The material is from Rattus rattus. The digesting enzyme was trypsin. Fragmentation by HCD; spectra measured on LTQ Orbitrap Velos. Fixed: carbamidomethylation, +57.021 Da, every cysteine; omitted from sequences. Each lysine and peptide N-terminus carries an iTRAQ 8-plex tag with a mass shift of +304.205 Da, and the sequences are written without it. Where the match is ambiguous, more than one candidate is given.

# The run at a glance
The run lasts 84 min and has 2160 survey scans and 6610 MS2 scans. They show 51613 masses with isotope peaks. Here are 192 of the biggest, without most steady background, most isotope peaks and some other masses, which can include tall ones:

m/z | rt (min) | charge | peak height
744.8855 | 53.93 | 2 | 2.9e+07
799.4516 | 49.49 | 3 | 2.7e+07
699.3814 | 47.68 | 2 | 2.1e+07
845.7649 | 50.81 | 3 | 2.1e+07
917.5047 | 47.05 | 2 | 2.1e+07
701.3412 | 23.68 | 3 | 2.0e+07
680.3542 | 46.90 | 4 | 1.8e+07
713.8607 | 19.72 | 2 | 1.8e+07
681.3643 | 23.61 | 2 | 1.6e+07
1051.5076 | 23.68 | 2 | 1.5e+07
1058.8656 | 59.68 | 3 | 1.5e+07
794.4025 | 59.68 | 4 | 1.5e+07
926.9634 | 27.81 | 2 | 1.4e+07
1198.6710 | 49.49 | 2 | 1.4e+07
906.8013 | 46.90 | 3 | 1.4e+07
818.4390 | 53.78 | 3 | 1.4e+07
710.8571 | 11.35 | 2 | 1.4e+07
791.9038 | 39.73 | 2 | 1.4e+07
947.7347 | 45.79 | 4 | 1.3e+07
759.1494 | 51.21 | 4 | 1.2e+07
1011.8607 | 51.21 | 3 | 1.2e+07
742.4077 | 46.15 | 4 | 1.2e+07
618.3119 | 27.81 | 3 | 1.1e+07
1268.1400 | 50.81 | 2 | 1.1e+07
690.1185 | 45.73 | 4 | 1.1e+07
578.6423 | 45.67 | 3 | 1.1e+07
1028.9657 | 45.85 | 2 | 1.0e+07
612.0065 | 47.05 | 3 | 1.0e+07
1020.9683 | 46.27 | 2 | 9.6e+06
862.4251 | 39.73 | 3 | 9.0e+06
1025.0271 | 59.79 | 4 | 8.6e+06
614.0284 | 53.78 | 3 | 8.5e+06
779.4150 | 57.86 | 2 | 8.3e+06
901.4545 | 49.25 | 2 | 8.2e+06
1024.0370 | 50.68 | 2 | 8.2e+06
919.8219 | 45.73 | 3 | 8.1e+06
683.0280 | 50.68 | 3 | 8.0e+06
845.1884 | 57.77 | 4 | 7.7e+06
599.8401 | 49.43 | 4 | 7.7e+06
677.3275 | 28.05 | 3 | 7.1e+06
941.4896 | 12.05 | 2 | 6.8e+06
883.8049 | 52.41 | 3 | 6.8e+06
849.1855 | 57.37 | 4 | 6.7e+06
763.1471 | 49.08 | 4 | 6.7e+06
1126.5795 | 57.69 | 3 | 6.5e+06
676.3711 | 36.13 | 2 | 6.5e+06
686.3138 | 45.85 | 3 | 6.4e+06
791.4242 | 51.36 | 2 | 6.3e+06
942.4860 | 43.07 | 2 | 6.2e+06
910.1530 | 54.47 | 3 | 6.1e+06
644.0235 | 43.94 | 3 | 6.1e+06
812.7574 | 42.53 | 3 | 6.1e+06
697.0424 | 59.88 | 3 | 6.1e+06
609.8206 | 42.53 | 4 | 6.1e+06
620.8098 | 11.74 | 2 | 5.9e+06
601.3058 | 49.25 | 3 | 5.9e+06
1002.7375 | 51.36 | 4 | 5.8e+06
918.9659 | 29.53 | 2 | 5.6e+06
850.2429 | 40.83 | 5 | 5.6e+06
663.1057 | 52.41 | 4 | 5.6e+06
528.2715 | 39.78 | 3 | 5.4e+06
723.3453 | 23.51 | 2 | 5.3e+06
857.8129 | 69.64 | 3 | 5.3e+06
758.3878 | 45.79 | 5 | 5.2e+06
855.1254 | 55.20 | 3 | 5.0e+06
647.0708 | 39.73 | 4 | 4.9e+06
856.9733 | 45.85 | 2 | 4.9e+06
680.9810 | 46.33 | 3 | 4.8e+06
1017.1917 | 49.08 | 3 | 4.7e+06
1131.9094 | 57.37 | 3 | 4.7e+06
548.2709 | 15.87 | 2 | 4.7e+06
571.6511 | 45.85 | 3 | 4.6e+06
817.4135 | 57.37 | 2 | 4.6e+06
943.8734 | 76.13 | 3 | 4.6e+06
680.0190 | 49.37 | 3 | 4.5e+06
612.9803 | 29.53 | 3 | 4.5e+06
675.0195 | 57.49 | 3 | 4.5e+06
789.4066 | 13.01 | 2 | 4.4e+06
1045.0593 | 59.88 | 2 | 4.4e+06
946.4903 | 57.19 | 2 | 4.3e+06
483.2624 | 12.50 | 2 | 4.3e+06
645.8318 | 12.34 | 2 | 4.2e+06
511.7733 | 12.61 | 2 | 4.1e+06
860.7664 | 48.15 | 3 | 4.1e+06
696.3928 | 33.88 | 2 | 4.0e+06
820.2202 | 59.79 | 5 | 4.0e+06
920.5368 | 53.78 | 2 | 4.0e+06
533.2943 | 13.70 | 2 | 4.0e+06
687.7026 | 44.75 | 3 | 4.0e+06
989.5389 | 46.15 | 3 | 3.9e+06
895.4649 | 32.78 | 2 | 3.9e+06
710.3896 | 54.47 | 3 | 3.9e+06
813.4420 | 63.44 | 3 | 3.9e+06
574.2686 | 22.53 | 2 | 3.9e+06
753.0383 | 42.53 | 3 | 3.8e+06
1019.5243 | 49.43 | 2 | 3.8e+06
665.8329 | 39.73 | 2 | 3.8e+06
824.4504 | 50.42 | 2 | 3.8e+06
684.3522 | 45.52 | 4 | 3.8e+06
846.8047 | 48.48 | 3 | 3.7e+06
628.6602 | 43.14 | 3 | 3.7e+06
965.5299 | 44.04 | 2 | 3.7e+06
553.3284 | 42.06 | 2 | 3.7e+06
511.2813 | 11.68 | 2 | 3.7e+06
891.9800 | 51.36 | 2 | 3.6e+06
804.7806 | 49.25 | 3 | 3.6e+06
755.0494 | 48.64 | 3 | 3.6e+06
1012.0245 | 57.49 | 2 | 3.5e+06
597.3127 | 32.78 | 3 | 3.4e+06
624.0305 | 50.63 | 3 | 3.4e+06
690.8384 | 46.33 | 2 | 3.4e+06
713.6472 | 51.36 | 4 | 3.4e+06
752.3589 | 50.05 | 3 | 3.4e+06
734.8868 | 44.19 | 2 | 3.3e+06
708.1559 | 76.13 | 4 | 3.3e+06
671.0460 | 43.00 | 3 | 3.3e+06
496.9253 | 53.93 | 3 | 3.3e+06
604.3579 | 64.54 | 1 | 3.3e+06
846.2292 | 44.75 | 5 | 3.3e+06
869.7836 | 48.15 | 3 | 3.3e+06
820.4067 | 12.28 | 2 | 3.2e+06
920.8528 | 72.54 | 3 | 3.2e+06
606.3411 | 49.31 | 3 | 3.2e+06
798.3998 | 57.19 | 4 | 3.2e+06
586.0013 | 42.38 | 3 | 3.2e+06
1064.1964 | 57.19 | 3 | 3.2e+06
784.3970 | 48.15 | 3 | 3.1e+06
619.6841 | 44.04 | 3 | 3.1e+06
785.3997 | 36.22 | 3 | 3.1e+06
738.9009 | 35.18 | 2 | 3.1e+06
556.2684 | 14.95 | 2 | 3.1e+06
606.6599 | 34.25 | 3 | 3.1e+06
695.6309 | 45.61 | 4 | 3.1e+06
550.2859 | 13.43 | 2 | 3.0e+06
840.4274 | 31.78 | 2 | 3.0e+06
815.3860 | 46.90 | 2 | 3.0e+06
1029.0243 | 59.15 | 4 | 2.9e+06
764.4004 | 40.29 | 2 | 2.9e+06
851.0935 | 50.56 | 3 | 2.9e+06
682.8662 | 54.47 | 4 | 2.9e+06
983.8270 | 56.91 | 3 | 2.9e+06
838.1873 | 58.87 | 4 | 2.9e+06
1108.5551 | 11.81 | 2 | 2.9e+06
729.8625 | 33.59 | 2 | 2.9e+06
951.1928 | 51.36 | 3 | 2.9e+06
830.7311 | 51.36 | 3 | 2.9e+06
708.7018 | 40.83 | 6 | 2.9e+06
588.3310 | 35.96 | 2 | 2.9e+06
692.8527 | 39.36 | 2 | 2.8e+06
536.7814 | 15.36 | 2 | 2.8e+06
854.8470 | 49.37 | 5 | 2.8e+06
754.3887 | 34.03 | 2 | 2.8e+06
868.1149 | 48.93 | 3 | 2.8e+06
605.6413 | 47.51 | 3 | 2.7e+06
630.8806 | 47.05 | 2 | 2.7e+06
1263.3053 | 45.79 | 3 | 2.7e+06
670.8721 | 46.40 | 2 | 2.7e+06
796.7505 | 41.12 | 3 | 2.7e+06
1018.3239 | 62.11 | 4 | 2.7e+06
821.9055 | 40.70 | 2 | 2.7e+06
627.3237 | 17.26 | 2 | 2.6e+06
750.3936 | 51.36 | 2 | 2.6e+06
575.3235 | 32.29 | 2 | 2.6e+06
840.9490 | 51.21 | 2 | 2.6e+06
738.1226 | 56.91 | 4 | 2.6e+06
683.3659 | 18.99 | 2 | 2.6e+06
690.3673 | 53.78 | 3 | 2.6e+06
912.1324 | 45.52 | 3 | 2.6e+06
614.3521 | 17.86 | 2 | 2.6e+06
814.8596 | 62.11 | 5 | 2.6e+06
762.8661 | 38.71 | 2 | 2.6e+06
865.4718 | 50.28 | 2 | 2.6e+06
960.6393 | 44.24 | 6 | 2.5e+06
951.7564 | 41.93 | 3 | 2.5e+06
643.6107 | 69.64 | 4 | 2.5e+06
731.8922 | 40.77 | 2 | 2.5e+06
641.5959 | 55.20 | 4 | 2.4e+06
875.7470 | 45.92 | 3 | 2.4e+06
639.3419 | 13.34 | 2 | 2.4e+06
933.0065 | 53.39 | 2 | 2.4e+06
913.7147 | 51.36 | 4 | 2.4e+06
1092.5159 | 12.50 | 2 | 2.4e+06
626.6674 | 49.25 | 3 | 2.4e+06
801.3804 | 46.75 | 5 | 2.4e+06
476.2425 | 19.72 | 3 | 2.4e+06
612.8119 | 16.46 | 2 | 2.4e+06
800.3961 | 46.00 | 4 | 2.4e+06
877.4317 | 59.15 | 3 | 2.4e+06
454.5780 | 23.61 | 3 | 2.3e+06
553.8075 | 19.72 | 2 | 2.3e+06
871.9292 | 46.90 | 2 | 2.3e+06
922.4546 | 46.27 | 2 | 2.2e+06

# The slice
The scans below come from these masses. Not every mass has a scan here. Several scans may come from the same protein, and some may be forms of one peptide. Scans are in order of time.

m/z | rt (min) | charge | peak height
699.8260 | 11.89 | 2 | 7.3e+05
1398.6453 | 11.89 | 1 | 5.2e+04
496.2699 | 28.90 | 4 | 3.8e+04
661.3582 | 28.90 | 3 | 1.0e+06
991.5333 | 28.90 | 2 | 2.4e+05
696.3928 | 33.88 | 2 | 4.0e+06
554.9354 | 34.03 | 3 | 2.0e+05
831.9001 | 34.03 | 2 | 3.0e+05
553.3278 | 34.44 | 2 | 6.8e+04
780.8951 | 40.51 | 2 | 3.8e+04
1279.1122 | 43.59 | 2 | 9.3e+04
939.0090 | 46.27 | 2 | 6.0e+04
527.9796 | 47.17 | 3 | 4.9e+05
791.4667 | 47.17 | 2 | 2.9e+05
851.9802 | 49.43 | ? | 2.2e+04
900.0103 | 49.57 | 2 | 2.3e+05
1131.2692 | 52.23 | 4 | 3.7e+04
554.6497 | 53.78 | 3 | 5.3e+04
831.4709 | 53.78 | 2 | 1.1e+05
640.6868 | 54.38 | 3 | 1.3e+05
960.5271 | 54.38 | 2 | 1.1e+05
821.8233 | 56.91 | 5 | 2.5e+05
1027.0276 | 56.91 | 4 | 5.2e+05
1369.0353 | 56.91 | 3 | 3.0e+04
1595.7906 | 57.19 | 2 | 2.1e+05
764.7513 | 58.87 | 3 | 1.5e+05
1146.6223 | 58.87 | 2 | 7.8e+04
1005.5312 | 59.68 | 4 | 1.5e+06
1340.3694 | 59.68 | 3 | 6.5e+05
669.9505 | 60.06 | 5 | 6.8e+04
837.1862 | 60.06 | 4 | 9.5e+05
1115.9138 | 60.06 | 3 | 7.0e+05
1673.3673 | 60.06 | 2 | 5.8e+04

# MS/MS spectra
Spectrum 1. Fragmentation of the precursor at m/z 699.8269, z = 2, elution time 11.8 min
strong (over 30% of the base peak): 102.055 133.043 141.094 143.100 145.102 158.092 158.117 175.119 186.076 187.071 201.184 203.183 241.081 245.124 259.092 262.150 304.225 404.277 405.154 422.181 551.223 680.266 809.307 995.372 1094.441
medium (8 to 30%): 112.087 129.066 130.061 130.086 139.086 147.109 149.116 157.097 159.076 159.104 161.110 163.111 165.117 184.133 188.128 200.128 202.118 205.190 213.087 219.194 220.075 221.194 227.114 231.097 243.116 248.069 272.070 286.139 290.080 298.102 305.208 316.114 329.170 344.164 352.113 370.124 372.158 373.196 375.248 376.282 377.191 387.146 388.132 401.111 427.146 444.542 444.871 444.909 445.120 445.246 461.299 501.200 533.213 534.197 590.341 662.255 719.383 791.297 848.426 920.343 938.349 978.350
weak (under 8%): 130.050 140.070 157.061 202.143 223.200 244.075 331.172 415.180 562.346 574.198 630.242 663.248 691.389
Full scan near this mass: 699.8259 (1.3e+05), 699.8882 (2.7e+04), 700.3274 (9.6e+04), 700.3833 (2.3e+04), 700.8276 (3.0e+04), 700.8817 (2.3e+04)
Matched peaks: imm. E = 102.055; imm. R-NH3 = 112.087; imm. C(cam) = 133.043; y(1)-NH3 = 158.092; y(1) = 175.119; y(2)-NH3 = 245.124; y(2) = 262.150; internal-GEE-H2O = 298.102; intact tag = 305.208; internal-GEE = 316.114; internal-EEE-H2O = 370.124; a(1) = 376.282; internal-EEE = 388.132; b(1) = 404.277; y(6)(2+) = 405.154; y(3) = 422.181; b(2) = 461.299; y(4)-H2O = 533.213; y(4)-NH3 = 534.197; y(4) = 551.223; a(3) = 562.346; b(3) = 590.341; y(5)-H2O = 662.255; y(5)-H2O isotope = 663.248; y(5) = 680.266; a(4) = 691.389; b(4) = 719.383; y(6)-H2O = 791.297; y(6) = 809.307; b(5) = 848.426; y(7)-H2O = 920.343; y(7) = 938.349; y(8)-NH3 = 978.350; y(8) = 995.372
Putative peptide: VGEEEECSR
Conf.: 0.99
Source protein: Myosin heavy chain 14 (Myh14, F1LNF0, Rattus norvegicus)

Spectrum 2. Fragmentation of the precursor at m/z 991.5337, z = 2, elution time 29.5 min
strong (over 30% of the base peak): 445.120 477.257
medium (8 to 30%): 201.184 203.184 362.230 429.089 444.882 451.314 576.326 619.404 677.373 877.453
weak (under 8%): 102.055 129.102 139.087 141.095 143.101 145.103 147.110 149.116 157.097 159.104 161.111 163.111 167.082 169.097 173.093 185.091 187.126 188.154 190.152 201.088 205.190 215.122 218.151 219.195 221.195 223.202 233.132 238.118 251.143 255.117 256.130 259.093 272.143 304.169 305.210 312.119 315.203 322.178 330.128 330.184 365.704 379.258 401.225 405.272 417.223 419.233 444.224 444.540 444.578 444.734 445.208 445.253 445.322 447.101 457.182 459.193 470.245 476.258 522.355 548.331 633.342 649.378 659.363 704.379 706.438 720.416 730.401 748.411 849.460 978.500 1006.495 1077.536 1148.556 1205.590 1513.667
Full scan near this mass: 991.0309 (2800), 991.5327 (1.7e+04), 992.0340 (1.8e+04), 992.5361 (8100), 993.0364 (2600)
Matched peaks: imm. E = 102.055; internal-ASP-H2O = 238.118; internal-ASP = 256.130; intact tag = 305.210; internal-AEE-H2O = 312.119; internal-AEE = 330.128; b(1) = 362.230; y(1) = 451.314; b(2) = 477.257; y(2) = 522.355; a(3) = 548.331; b(3) = 576.326; y(3) = 619.404; a(4) = 649.378; b(4)-H2O = 659.363; b(4) = 677.373; y(4) = 706.438; a(5) = 720.416; b(5)-H2O = 730.401; b(5) = 748.411; a(6) = 849.460; b(6) = 877.453; a(7) = 978.500; b(7) = 1006.495; b(8) = 1077.536; b(9) = 1148.556; b(10) = 1205.590
Putative peptide: GDVTAEEAAGASPAK
Conf.: 0.99
Source protein: MARCKS-related protein (Marcksl1, Q9EPH2, Rattus norvegicus)

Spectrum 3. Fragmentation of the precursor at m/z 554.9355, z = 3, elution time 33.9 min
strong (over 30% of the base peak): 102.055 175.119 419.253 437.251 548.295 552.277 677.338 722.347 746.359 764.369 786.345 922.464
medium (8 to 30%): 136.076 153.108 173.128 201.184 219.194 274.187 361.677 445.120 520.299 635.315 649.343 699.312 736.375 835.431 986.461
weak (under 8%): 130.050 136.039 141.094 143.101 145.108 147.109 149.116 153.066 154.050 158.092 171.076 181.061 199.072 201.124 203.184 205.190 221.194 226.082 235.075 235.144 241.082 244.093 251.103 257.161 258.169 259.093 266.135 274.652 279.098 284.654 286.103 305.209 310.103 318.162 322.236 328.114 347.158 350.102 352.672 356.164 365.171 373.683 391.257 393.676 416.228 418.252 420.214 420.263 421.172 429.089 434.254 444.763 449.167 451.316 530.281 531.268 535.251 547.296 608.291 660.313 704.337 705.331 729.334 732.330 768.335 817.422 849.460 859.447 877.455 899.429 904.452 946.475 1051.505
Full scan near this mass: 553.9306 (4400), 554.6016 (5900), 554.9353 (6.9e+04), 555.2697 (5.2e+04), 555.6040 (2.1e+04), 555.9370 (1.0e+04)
Matched peaks: imm. E = 102.055; imm. Y = 136.076; y(1)-NH3 = 158.092; internal-SL-CO = 173.128; y(1) = 175.119; internal-SL = 201.124; internal-SM[Oxidation] = 235.075; internal-EE-H2O = 241.082; internal-DY-CO = 251.103; y(2)-NH3 = 257.161; internal-EE = 259.093; y(2) = 274.187; internal-DY = 279.098; intact tag = 305.209; internal-SM[Oxidation]D = 350.102; y(6)-CH4SO(2+) = 361.677; a(1) = 391.257; y(6)(2+) = 393.676; b(1) = 419.253; b(1) isotope = 420.263; y(3) = 437.251; a(2) = 520.299; b(2)-NH3 = 531.268; y(4)-NH3 = 535.251; b(2) = 548.295; y(4) = 552.277; y(5)-CH4SO = 635.315; a(3) = 649.343; b(3)-NH3 = 660.313; b(3) = 677.338; y(5) = 699.312; y(6)-CH4SO = 722.347; a(4) = 736.375; b(4)-H2O = 746.359; b(4) = 764.369; y(6)-H2O = 768.335; y(6) = 786.345; y(7)-CH4SO = 835.431; a(5) = 849.460; b(5)-H2O = 859.447; b(5) = 877.455; y(7) = 899.429; y(8)-CH4SO = 922.464; b(6)-H2O = 946.475; y(8) = 986.461; y(9)-CH4SO = 1051.505
Putative peptide: NEESLSM[Oxidation]DYVR
Conf.: 0.99
Source protein: Vacuolar protein sorting 13 homolog A (Vps13a, A0A8I5ZVN0, Rattus norvegicus)

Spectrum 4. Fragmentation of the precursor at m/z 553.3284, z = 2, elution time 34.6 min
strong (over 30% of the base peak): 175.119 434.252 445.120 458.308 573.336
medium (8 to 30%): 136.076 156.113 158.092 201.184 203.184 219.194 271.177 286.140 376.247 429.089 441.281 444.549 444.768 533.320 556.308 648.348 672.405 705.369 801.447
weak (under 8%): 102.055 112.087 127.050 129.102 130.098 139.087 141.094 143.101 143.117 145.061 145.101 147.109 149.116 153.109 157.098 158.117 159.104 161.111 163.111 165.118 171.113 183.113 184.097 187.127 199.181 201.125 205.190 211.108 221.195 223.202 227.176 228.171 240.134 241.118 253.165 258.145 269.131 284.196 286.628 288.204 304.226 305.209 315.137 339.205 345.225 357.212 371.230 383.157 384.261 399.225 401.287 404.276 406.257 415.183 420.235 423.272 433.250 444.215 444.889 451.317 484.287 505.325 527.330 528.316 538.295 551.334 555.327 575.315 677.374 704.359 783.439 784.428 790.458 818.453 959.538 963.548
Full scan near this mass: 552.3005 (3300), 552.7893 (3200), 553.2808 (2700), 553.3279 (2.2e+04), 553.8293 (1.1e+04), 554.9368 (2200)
Matched peaks: imm. E = 102.055; imm. R-NH3 = 112.087; internal-GL-CO = 143.117; y(1)-NH3 = 158.092; internal-GL = 171.113; y(1) = 175.119; internal-LL-CO = 199.181; internal-LL = 227.176; y(2)-NH3 = 271.177; internal-GLL = 284.196; internal-DGL = 286.140; y(2) = 288.204; intact tag = 305.209; y(3)-NH3 = 384.261; internal-DGLL = 399.225; y(3) = 401.287; a(1) = 406.257; b(1) = 434.252; y(4)-NH3 = 441.281; y(4) = 458.308; a(2) = 505.325; b(2) = 533.320; y(5)-H2O = 555.327; y(5)-NH3 = 556.308; y(5) = 573.336; b(3) = 648.348; y(6) = 672.405; a(4) = 677.374; b(4) = 705.369; a(5) = 790.458; b(5) = 818.453
Putative peptide: EVDGLLR
Conf.: 0.90
Source protein: DnaJ homolog subfamily C member 10 (Dnajc10, Q498R3, Rattus norvegicus) (or a close relative)

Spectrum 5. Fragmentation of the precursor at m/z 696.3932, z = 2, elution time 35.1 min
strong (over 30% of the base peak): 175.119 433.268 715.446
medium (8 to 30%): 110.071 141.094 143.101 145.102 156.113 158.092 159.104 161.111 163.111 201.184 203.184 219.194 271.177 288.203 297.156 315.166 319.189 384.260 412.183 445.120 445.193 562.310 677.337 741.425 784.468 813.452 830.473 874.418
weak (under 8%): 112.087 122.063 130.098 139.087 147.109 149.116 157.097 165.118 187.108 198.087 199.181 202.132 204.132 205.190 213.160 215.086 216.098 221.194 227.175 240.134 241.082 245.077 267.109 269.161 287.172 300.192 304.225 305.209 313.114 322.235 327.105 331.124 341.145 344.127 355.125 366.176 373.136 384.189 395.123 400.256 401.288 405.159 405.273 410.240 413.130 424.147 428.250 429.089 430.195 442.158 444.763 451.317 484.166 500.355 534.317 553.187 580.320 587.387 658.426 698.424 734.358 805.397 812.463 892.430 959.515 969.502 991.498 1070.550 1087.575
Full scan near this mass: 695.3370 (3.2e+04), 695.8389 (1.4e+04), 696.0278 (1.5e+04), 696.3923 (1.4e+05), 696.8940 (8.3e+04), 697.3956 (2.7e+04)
Matched peaks: imm. R-NH3 = 112.087; y(1)-NH3 = 158.092; y(1) = 175.119; intact tag = 305.209; a(1) = 405.273; b(1) = 433.268; y(9) = 959.515
Putative peptide: QQPAGRAGFR
Conf.: 0.55
Alternative assignments: EQGESRILR 0.15; none of these 0.30
Another sequence also explains some of the peaks.
Source protein: ELAV-like protein (Elavl2, A0ABK0LVM2, Rattus norvegicus), if the peptide is right

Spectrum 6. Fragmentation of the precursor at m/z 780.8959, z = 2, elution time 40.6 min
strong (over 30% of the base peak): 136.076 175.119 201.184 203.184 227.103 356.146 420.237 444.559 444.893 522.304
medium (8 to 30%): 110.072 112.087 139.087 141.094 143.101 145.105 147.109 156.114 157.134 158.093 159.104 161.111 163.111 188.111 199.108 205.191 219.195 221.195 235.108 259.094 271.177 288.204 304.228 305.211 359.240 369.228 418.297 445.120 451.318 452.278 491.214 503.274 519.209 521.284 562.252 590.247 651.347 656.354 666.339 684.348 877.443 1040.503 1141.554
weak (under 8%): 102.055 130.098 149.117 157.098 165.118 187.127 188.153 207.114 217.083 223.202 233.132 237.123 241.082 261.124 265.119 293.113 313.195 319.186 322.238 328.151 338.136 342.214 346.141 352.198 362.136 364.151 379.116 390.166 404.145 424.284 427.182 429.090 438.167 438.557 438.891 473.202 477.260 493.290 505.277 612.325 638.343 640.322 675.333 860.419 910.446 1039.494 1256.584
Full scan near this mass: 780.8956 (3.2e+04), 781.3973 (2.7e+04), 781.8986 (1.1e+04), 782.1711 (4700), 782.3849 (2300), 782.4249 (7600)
Matched peaks: imm. E = 102.055; imm. R-NH3 = 112.087; imm. Y = 136.076; y(1)-NH3 = 158.093; y(1) = 175.119; y(2)-NH3 = 271.177; y(2) = 288.204; intact tag = 305.211; internal-PEE-H2O = 338.136; y(3)-NH3 = 342.214; internal-EYA-H2O = 346.141; internal-PEE = 356.146; y(3) = 359.240; internal-EYA = 364.151; internal-YPE = 390.166; b(1) = 420.237; internal-TYPE = 491.214; a(2) = 493.290; b(2)-H2O = 503.274; y(4)-NH3 = 505.277; internal-YPEE = 519.209; b(2) = 521.284; y(4) = 522.304; internal-PEEYA = 590.247; y(5) = 651.347; a(3) = 656.354; b(3)-H2O = 666.339; b(3) = 684.348; y(7)-NH3 = 860.419; y(7) = 877.443; b(5) = 910.446; b(6) = 1039.494; y(8) = 1040.503; y(9) = 1141.554
Putative peptide: DTYPEEYALR
Conf.: 0.99
Source protein: 6-phosphofructo-2-kinase/fructose-2,6-bisphosphatase 3 (Pfkfb3, O35552, Rattus norvegicus)

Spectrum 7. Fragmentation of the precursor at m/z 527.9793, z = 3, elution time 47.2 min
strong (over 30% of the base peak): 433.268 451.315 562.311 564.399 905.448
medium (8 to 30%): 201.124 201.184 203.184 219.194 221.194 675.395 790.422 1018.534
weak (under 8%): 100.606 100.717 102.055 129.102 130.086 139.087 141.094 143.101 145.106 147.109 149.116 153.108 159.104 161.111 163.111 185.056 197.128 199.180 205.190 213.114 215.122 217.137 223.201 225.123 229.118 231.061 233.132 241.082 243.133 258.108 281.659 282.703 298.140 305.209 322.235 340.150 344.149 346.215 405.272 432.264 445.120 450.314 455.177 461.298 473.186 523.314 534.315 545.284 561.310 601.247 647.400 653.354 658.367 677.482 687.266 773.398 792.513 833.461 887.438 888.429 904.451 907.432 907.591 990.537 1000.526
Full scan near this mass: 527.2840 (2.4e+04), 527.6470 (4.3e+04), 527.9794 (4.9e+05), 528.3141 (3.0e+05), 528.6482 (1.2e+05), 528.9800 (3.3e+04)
Matched peaks: imm. E = 102.055; internal-LD-CO = 201.124; internal-EL-H2O = 225.123; internal-LD = 229.118; internal-DD = 231.061; internal-EL = 243.133; y(2)(2+) = 282.703; intact tag = 305.209; internal-LDD = 344.149; a(1) = 405.272; b(1) = 433.268; y(1) = 451.315; internal-ELDD = 473.186; a(2) = 534.315; b(2)-NH3 = 545.284; b(2) = 562.311; y(2) = 564.399; a(3) = 647.400; b(3)-NH3 = 658.367; b(3) = 675.395; y(3) = 677.482; b(4)-NH3 = 773.398; b(4) = 790.422; y(4) = 792.513; b(5)-H2O = 887.438; b(5)-NH3 = 888.429; b(5) = 905.448; a(6) = 990.537; b(6)-H2O = 1000.526; b(6) = 1018.534
Putative peptide: QELDDILK
Conf.: 0.99
Source protein: Chromodomain-helicase-DNA-binding protein 4 (Chd4, E9PU01, Rattus norvegicus)

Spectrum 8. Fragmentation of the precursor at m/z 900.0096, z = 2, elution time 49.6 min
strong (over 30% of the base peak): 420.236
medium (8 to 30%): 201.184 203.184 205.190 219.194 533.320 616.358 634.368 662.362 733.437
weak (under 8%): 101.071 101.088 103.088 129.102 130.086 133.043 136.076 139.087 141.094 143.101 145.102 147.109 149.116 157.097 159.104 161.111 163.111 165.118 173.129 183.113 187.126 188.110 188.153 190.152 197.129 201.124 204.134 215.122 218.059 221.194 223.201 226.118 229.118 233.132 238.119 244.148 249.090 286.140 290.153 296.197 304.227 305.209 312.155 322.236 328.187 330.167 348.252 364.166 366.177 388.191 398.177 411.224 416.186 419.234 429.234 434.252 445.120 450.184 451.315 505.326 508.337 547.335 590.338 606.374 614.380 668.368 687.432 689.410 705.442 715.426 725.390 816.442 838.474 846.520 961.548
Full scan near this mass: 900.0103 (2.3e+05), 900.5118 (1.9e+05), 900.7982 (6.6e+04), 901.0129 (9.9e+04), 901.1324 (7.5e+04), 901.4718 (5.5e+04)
Matched peaks: imm. C(cam) = 133.043; internal-TV-CO = 173.129; internal-TV-H2O = 183.113; internal-TV = 201.124; internal-GC = 218.059; internal-LD = 229.118; internal-DLG = 286.140; intact tag = 305.209; internal-VLD = 328.187; y(5)-NH3(2+) = 411.224; b(1) = 420.236; internal-TVLD = 429.234; y(1) = 451.315; a(2) = 505.326; y(2) = 508.337; b(2) = 533.320; a(3) = 606.374; b(3)-H2O = 616.358; b(3) = 634.368; y(3) = 668.368; a(4) = 705.442; b(4)-H2O = 715.426; y(4) = 725.390; b(4) = 733.437; y(5) = 838.474; b(5) = 846.520; b(6) = 961.548
Putative peptide: DITVLDLGCGK
Conf.: 0.99
Source protein: mRNA cap guanine-N(7) methyltransferase (Rnmt, Q5U2U7, Rattus norvegicus)

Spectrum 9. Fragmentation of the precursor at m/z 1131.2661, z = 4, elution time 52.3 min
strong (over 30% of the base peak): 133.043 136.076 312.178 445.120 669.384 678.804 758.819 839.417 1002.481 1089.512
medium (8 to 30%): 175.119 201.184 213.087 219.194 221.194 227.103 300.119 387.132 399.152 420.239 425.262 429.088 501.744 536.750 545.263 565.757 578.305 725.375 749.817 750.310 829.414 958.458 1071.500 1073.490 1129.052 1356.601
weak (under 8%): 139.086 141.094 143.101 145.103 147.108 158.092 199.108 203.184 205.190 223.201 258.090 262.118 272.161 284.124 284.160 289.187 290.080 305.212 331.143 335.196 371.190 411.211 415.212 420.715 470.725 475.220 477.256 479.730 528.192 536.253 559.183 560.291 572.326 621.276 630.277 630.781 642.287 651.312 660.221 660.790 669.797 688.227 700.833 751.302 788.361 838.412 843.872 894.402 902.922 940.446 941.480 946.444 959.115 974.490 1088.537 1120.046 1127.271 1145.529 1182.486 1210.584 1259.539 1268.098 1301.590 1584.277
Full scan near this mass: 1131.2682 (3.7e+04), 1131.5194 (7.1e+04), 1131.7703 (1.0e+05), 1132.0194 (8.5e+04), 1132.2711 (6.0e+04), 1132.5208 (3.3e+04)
Matched peaks: imm. C(cam) = 133.043; imm. Y = 136.076; y(1)-NH3 = 158.092; y(1) = 175.119; internal-PE-CO = 199.108; internal-PD = 213.087; internal-PE = 227.103; internal-CP = 258.090; internal-FN = 262.118; internal-TGL = 272.161; internal-PEG = 284.124; internal-EC = 290.080; internal-SPD = 300.119; intact tag = 305.212; y(2) = 312.178; internal-GLC = 331.143; y(5)(2+) = 335.196; internal-CPE = 387.132; internal-PEGD = 399.152; y(6)(2+) = 415.212; b(1) = 420.239; y(3) = 425.262; y(7)-H2O(2+) = 470.725; internal-PDVY = 475.220; b(2) = 477.256; y(7)(2+) = 479.730; internal-PEGDE = 528.192; b(3)-H2O = 560.291; y(9)(2+) = 565.757; y(4) = 572.326; b(3) = 578.305; y(10)-H2O(2+) = 621.276; y(10)(2+) = 630.277; y(10)(2+) isotope = 630.781; y(5) = 669.384; y(11)-H2O(2+) = 669.797; y(11)(2+) = 678.804; internal-PEGDEC = 688.227; b(4) = 725.375; y(12)-H2O(2+) = 749.817; y(12)-NH3(2+) = 750.310; y(12)(2+) = 758.819; y(6) = 829.414; b(5) = 839.417; y(14)(2+) = 843.872; y(15)(2+) = 894.402; y(7)-H2O = 940.446; y(7) = 958.458; a(6) = 974.490; b(6) = 1002.481; b(7)-H2O = 1071.500; y(8) = 1073.490; b(7) = 1089.512; b(14)-H2O(2+) = 1120.046; b(14)(2+) = 1129.052; b(15)(2+) = 1210.584; y(10) = 1259.539; b(16)(2+) = 1268.098; b(9) = 1301.590; y(11) = 1356.601
Putative peptide: DGTFNYSPDVYCTKYDEATGLCPEGDECPFLHR
Conf.: 0.99
Source protein: Unk zinc finger (Unk, D3ZV40, Rattus norvegicus)

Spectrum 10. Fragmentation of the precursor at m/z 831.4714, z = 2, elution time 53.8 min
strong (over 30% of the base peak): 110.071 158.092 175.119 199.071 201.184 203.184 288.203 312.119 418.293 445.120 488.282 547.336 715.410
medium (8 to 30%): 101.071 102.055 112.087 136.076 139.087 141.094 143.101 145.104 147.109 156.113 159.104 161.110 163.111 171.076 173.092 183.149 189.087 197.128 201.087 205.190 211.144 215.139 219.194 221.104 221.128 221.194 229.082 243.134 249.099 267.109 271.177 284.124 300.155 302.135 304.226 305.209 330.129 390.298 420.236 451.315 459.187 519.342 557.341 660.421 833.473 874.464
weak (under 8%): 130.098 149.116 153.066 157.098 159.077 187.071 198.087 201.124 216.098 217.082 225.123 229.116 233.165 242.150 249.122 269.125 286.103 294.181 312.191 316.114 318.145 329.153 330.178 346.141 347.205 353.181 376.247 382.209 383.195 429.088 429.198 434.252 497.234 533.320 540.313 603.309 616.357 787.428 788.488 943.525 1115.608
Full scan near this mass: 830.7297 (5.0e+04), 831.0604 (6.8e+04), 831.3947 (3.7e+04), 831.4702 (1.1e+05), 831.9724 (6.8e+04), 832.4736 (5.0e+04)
Matched peaks: imm. Q = 101.071; imm. E = 102.055; imm. R-NH3 = 112.087; y(1)-NH3 = 158.092; y(1) = 175.119; y(2)-NH3 = 271.177; y(2) = 288.203; internal-ALD = 300.155; intact tag = 305.209; internal-DAE = 316.114; a(1) = 390.298; b(1) = 418.293; internal-LDAE = 429.198; y(4) = 488.282; a(2) = 519.342; b(2) = 547.336; y(5) = 603.309; b(3) = 660.421; y(7) = 787.428; b(4) = 788.488; y(8) = 874.464; y(10) = 1115.608
Putative peptide: LELQSALDAEIR
Conf.: 0.99
Source protein: Serine/threonine-protein kinase MRCK alpha (Cdc42bpa, O54874, Rattus norvegicus)

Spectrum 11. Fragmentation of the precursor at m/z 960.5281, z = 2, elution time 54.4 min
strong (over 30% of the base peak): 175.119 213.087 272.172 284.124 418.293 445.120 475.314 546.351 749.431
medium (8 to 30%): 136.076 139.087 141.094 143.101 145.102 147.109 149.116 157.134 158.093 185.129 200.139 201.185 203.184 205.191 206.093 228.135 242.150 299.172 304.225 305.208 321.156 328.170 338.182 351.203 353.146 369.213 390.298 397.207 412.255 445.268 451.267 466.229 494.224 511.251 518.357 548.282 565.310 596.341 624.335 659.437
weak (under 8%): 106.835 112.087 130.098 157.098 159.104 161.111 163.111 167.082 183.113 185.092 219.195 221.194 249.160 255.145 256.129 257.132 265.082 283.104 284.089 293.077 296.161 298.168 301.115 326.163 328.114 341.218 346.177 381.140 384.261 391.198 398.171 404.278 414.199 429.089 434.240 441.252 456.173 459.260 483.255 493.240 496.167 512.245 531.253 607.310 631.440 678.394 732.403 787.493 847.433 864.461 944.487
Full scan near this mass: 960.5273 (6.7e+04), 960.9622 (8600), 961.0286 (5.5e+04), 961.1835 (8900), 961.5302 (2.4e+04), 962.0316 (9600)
Matched peaks: imm. R-NH3 = 112.087; imm. Y = 136.076; y(1)-NH3 = 158.093; y(1) = 175.119; internal-GAL = 242.150; internal-PDA = 284.124; internal-LQG = 299.172; internal-QGD = 301.115; intact tag = 305.208; y(2)-NH3 = 321.156; internal-DPD = 328.114; y(2) = 338.182; internal-LNL = 341.218; a(1) = 390.298; internal-NLY = 391.198; internal-PDAL = 397.207; internal-QGDP = 398.171; internal-ALNL = 412.255; internal-LQGD = 414.199; b(1) = 418.293; y(3)-NH3 = 434.240; y(3) = 451.267; b(2) = 475.314; internal-PDALN = 511.251; a(3) = 518.357; b(3) = 546.351; y(4)-NH3 = 548.282; y(4) = 565.310; internal-PDALNL = 624.335; a(4) = 631.440; b(4) = 659.437; y(5) = 678.394; y(6)-NH3 = 732.403; y(6) = 749.431; b(5) = 787.493; y(7)-NH3 = 847.433; y(7) = 864.461; y(8)-NH3 = 944.487
Putative peptide: LGALQGDPDALNLYR
Conf.: 0.99
Source protein: Vacuolar protein sorting-associated protein 18 homolog (Vps18, F7F0E9, Rattus norvegicus)

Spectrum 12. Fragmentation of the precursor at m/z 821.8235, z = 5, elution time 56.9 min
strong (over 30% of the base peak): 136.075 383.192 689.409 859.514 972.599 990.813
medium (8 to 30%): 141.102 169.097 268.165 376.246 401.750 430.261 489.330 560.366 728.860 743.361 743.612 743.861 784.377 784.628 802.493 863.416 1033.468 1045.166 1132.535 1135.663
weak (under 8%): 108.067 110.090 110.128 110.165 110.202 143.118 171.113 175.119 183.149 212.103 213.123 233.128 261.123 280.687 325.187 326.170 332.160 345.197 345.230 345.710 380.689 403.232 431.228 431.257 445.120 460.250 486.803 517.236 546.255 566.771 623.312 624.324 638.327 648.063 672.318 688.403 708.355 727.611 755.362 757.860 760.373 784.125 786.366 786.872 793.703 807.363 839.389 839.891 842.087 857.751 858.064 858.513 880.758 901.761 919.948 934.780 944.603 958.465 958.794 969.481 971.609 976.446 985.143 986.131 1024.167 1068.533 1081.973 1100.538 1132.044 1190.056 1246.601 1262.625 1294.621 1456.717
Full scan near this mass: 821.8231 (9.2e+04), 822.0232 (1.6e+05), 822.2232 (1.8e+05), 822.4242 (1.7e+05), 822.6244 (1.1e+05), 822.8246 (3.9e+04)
Matched peaks: imm. Y = 136.075; internal-PA-CO = 141.102; internal-LG-CO = 143.118; internal-PA = 169.097; internal-LG = 171.113; y(1) = 175.119; internal-PN = 212.103; internal-YP-CO = 233.128; internal-YP = 261.123; internal-PAV = 268.165; internal-PNI = 325.187; internal-DPL = 326.170; internal-YPA = 332.160; b(1) = 376.246; y(6)(2+) = 380.689; internal-PAVD = 383.192; internal-GIYP = 431.228; y(4) = 460.250; b(2) = 489.330; y(9)(2+) = 517.236; b(3) = 560.366; y(10)(2+) = 566.771; y(5) = 623.312; y(5) isotope = 624.324; b(4) = 689.409; y(13)(2+) = 728.860; y(6) = 760.373; b(5) = 802.493; b(6) = 859.514; y(23)(3+) = 863.416; y(24)(3+) = 901.761; y(25)(3+) = 934.780; a(7) = 944.603; y(26)(3+) = 958.465; y(26)(3+) isotope = 958.794; b(7) = 972.599; y(8) = 976.446; y(27)(3+) = 990.813; y(9) = 1033.468; y(28)(3+) = 1045.166; y(20)(2+) = 1132.044; y(10) = 1132.535; b(8) = 1135.663; y(23)-CH4SO(2+) = 1262.625; y(23)(2+) = 1294.621; y(13) = 1456.717
Putative peptide: AIAELGIYPAVDPLDSTSRIM[Oxidation]DPNIVGSEHYDVAR
Conf.: 0.99
Source protein: ATP synthase F(1) complex catalytic subunit beta, mitochondrial (Atp5f1b, P10719, Rattus norvegicus)

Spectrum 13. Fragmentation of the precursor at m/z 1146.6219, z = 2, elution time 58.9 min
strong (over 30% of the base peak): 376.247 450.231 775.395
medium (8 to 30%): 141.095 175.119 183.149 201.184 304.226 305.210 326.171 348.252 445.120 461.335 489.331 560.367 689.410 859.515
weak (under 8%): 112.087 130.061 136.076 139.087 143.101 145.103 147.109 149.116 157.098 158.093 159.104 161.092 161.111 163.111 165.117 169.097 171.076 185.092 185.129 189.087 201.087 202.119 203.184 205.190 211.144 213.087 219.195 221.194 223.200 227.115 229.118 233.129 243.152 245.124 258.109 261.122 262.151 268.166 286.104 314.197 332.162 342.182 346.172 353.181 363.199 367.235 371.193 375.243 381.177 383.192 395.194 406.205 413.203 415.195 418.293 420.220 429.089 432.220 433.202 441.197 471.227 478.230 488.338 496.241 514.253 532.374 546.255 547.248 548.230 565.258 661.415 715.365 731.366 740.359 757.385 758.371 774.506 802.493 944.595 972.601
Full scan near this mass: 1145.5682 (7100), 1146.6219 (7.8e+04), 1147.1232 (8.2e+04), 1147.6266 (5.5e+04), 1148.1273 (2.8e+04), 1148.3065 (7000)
Relative to scan 12, this peptide measures about 1812.85 Da lighter. Recurring here: that scan's b(1), b(2), b(3), b(4), b(5), b(6), b(7) and y(1).
Matched peaks: imm. R-NH3 = 112.087; imm. Y = 136.076; y(1)-NH3 = 158.093; internal-ST-CO = 161.092; internal-PA = 169.097; internal-ST-H2O = 171.076; y(1) = 175.119; internal-PL-CO = 183.149; internal-DP-CO = 185.092; internal-IA = 185.129; internal-ST = 189.087; internal-AE = 201.087; internal-PL = 211.144; internal-DP = 213.087; internal-LD = 229.118; internal-YP-CO = 233.129; y(2)-NH3 = 245.124; internal-YP = 261.122; y(2) = 262.151; internal-PAV = 268.166; intact tag = 305.210; internal-DPL = 326.171; internal-YPA = 332.162; y(3)-NH3 = 346.172; a(1) = 348.252; y(3) = 363.199; internal-AELG = 371.193; b(1) = 376.247; internal-PAVD = 383.192; internal-PLDS = 413.203; y(4)-H2O = 432.220; y(4)-NH3 = 433.202; internal-DPLD = 441.197; y(4) = 450.231; a(2) = 461.335; b(2) = 489.331; internal-PLDST = 514.253; a(3) = 532.374; y(5)-H2O = 547.248; y(5)-NH3 = 548.230; b(3) = 560.367; y(5) = 565.258; a(4) = 661.415; b(4) = 689.410; y(7)-H2O = 757.385; y(7)-NH3 = 758.371; a(5) = 774.506; y(7) = 775.395; b(5) = 802.493; b(6) = 859.515; a(7) = 944.595; b(7) = 972.601
Putative peptide: AIAELGIYPAVDPLDSTSR
Conf.: 0.99
Source protein: ATP synthase F(1) complex catalytic subunit beta, mitochondrial (Atp5f1b, P10719, Rattus norvegicus)

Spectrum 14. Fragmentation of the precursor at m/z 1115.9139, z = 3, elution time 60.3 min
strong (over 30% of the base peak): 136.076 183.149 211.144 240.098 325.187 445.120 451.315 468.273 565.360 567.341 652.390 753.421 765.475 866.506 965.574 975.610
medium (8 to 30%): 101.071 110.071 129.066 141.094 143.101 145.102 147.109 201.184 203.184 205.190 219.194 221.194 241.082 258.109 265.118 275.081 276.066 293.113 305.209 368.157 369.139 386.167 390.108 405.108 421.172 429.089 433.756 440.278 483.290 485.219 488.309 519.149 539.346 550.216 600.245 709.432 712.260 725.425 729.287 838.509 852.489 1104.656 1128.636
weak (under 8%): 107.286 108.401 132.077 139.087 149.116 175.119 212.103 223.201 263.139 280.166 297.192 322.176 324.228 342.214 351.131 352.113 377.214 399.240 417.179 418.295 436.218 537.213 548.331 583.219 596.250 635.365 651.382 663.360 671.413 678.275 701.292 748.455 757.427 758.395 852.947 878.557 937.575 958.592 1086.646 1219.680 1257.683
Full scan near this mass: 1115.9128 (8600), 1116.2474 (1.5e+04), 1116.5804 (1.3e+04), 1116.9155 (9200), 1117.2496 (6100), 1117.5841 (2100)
Matched peaks: imm. Q = 101.071; imm. Y = 136.076; internal-PL-CO = 183.149; internal-PL = 211.144; internal-EQ-H2O = 240.098; internal-EQ = 258.109; internal-VY = 263.139; internal-YE-CO = 265.118; internal-NC = 275.081; internal-CD = 276.066; internal-YE = 293.113; intact tag = 305.209; internal-PIL = 324.228; internal-PLN = 325.187; internal-QEQ-H2O = 368.157; internal-QEQ = 386.167; internal-NCD = 390.108; internal-VWL = 399.240; internal-CDE = 405.108; internal-YEQ = 421.172; a(1) = 440.278; y(1) = 451.315; b(1) = 468.273; internal-PLNC = 485.219; y(6)(2+) = 488.309; internal-NCDE = 519.149; a(2) = 539.346; y(2)-NH3 = 548.331; internal-YEQE = 550.216; y(2) = 565.360; b(2) = 567.341; internal-PLNCD = 600.245; y(3)-NH3 = 635.365; y(3) = 652.390; a(3) = 725.425; internal-PLNCDE = 729.287; y(4)-NH3 = 748.455; b(3) = 753.421; y(4) = 765.475; a(4) = 838.509; b(4) = 866.506; y(5) = 878.557; a(5) = 937.575; y(6)-NH3 = 958.592; b(5) = 965.574; y(6) = 975.610; y(7)-H2O = 1086.646; y(7) = 1104.656; b(6) = 1128.636; y(8) = 1219.680; b(7) = 1257.683
Putative peptide: YVWLVYEQEQPLNCDEPILSNK
Conf.: 0.99
Source protein: Phosphatidylethanolamine-binding protein 1 (Pebp1, P31044, Rattus norvegicus)

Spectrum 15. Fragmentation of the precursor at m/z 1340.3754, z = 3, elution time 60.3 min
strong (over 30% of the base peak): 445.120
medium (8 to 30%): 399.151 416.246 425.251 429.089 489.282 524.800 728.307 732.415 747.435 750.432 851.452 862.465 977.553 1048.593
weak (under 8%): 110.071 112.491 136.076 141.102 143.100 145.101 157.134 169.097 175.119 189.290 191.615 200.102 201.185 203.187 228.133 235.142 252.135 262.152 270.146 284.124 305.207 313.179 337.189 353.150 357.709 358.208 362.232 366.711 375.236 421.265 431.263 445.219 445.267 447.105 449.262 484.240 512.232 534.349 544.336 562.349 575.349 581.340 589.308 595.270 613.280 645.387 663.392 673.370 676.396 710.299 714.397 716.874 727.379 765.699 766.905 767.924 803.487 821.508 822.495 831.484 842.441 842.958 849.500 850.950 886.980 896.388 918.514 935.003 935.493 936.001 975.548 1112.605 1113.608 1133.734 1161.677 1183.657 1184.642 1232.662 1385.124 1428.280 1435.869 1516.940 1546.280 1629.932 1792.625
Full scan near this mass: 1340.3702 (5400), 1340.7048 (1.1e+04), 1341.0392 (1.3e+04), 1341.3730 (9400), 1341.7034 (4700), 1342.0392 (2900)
Matched peaks: imm. H = 110.071; imm. Y = 136.076; y(1) = 175.119; internal-PAT-H2O = 252.135; y(2) = 262.152; internal-PAT = 270.146; internal-PAD = 284.124; intact tag = 305.207; internal-PAPA = 337.189; y(3)-NH3 = 358.208; b(1) = 362.232; y(3) = 375.236; internal-PADD = 399.151; a(2) = 421.265; b(2)-H2O = 431.263; b(2) = 449.262; internal-PADDL = 512.232; a(3) = 534.349; b(3)-H2O = 544.336; b(3) = 562.349; y(5) = 575.349; internal-PADDLT = 613.280; b(4)-H2O = 645.387; b(4) = 663.392; y(6) = 676.396; b(5)-H2O = 732.415; y(7) = 747.435; b(5) = 750.432; y(14)(2+) = 766.905; a(6) = 821.508; b(6)-H2O = 831.484; y(16)-NH3(2+) = 842.441; b(6) = 849.500; y(16)(2+) = 850.950; y(8) = 862.465; y(18)(2+) = 935.003; y(18)(2+) isotope = 935.493; y(18)(2+) 2nd isotope = 936.001; y(9) = 975.548; b(7) = 977.553; b(8) = 1048.593; y(10) = 1112.605; y(10) isotope = 1113.608; b(9) = 1161.677; y(11) = 1183.657; y(11) isotope = 1184.642
Putative peptide: GSITSVQAIYVPADDLTDPAPATTFAHLDATTVLSR
Conf.: 0.90
Source protein: ATP synthase F(1) complex catalytic subunit beta, mitochondrial (Atp5f1b, P10719, Rattus norvegicus)

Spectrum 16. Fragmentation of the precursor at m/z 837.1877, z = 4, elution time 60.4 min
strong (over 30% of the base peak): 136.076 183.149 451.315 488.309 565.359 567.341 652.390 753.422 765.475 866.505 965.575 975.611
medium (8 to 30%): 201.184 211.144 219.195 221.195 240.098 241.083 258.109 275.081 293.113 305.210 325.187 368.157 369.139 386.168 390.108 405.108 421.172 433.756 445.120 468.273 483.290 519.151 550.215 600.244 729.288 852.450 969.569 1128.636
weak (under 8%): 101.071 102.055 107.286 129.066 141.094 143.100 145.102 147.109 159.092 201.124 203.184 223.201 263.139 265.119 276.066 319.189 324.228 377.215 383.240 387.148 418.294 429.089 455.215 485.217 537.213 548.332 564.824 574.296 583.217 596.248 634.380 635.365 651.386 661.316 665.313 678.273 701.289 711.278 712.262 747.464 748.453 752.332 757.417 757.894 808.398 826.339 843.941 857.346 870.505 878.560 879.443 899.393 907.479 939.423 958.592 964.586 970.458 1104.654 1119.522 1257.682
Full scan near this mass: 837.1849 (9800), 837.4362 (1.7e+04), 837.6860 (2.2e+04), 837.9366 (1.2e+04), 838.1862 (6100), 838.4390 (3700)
The same neutral mass as scan 14, in a different charge state and at about the same time. Recurring here: scan 14's y(1), y(2), y(3), y(4), y(5), y(6), y(6)(2+) and y(7).
Matched peaks: imm. Q = 101.071; imm. E = 102.055; imm. Y = 136.076; imm. W = 159.092; internal-PL-CO = 183.149; internal-LS = 201.124; internal-PL = 211.144; internal-EQ-H2O = 240.098; internal-EQ = 258.109; internal-VY = 263.139; internal-YE-CO = 265.119; internal-NC = 275.081; internal-CD = 276.066; internal-YE = 293.113; intact tag = 305.210; internal-PIL = 324.228; internal-PLN = 325.187; internal-QEQ-H2O = 368.157; internal-EQE-H2O = 369.139; y(4)(2+) = 383.240; internal-QEQ = 386.168; internal-EQE = 387.148; internal-NCD = 390.108; internal-CDE = 405.108; internal-YEQ = 421.172; y(1) = 451.315; internal-DEPI = 455.215; b(1) = 468.273; internal-PLNC = 485.217; y(6)(2+) = 488.309; internal-NCDE = 519.151; y(2)-NH3 = 548.332; internal-YEQE = 550.215; y(2) = 565.359; b(2) = 567.341; internal-PLNCD = 600.244; y(3)-H2O = 634.380; y(3)-NH3 = 635.365; y(3) = 652.390; internal-PLNCDE = 729.288; y(4)-H2O = 747.464; y(4)-NH3 = 748.453; b(3) = 753.422; y(4) = 765.475; y(12)-NH3(2+) = 843.941; y(12)(2+) = 852.450; b(4) = 866.505; y(5) = 878.560; y(13)-H2O(2+) = 907.479; y(6)-NH3 = 958.592; b(5) = 965.575; y(6) = 975.611; y(7) = 1104.654; b(6) = 1128.636; b(7) = 1257.682
Putative peptide: YVWLVYEQEQPLNCDEPILSNK
Conf.: 0.99
Source protein: Phosphatidylethanolamine-binding protein 1 (Pebp1, P31044, Rattus norvegicus)

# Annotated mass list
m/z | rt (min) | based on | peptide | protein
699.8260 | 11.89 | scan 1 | VGEEEECSR | Myh14
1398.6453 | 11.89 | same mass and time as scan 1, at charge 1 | VGEEEECSR | Myh14
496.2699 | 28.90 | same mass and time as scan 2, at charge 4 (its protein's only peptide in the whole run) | GDVTAEEAAGASPAK | Marcksl1 (rests on one peptide)
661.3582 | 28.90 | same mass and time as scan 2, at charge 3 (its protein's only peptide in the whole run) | GDVTAEEAAGASPAK | Marcksl1 (rests on one peptide)
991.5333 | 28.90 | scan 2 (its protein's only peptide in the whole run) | GDVTAEEAAGASPAK | Marcksl1 (rests on one peptide)
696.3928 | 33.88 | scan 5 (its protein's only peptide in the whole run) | QQPAGRAGFR (uncertain) | Elavl2, if the peptide is right (rests on one peptide)
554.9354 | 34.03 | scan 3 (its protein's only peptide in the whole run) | NEESLSM[Oxidation]DYVR | Vps13a (rests on one peptide)
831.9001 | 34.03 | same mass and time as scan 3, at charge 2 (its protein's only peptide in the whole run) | NEESLSM[Oxidation]DYVR | Vps13a (rests on one peptide)
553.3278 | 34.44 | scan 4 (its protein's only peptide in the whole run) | EVDGLLR | Dnajc10 (or a close relative) (rests on one peptide)
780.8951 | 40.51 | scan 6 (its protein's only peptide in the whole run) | DTYPEEYALR | Pfkfb3 (rests on one peptide)
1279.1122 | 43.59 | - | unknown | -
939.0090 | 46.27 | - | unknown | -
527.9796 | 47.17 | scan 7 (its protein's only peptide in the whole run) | QELDDILK | Chd4 (rests on one peptide)
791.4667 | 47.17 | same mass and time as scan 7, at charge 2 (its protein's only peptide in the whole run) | QELDDILK | Chd4 (rests on one peptide)
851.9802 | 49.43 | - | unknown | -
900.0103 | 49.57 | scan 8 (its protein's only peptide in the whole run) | DITVLDLGCGK | Rnmt (rests on one peptide)
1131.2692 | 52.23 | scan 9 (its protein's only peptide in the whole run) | DGTFNYSPDVYCTKYDEATGLCPEGDECPFLHR | Unk (rests on one peptide)
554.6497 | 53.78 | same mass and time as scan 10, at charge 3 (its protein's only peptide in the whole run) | LELQSALDAEIR | Cdc42bpa (rests on one peptide)
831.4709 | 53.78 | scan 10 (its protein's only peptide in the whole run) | LELQSALDAEIR | Cdc42bpa (rests on one peptide)
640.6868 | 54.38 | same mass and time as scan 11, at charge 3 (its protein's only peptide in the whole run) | LGALQGDPDALNLYR | Vps18 (rests on one peptide)
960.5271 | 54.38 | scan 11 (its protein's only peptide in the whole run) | LGALQGDPDALNLYR | Vps18 (rests on one peptide)
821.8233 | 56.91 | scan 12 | AIAELGIYPAVDPLDSTSRIM[Oxidation]DPNIVGSEHYDVAR | Atp5f1b
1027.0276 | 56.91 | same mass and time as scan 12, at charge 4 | AIAELGIYPAVDPLDSTSRIM[Oxidation]DPNIVGSEHYDVAR | Atp5f1b
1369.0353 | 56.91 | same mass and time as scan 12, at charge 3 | AIAELGIYPAVDPLDSTSRIM[Oxidation]DPNIVGSEHYDVAR | Atp5f1b
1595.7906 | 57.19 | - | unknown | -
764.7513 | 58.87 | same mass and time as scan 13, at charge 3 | AIAELGIYPAVDPLDSTSR | Atp5f1b
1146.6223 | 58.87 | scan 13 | AIAELGIYPAVDPLDSTSR | Atp5f1b
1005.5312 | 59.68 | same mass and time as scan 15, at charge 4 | GSITSVQAIYVPADDLTDPAPATTFAHLDATTVLSR | Atp5f1b
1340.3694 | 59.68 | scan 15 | GSITSVQAIYVPADDLTDPAPATTFAHLDATTVLSR | Atp5f1b
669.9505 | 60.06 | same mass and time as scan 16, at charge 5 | YVWLVYEQEQPLNCDEPILSNK | Pebp1
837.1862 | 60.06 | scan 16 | YVWLVYEQEQPLNCDEPILSNK | Pebp1
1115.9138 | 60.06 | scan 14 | YVWLVYEQEQPLNCDEPILSNK | Pebp1
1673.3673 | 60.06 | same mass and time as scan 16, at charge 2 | YVWLVYEQEQPLNCDEPILSNK | Pebp1

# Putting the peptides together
- Scans 12, 13 and 15: 3 peptides of ATP synthase F(1) complex catalytic subunit beta, mitochondrial (Atp5f1b, P10719, Rattus norvegicus). These scans cover residues 352-422 of its 529 residues.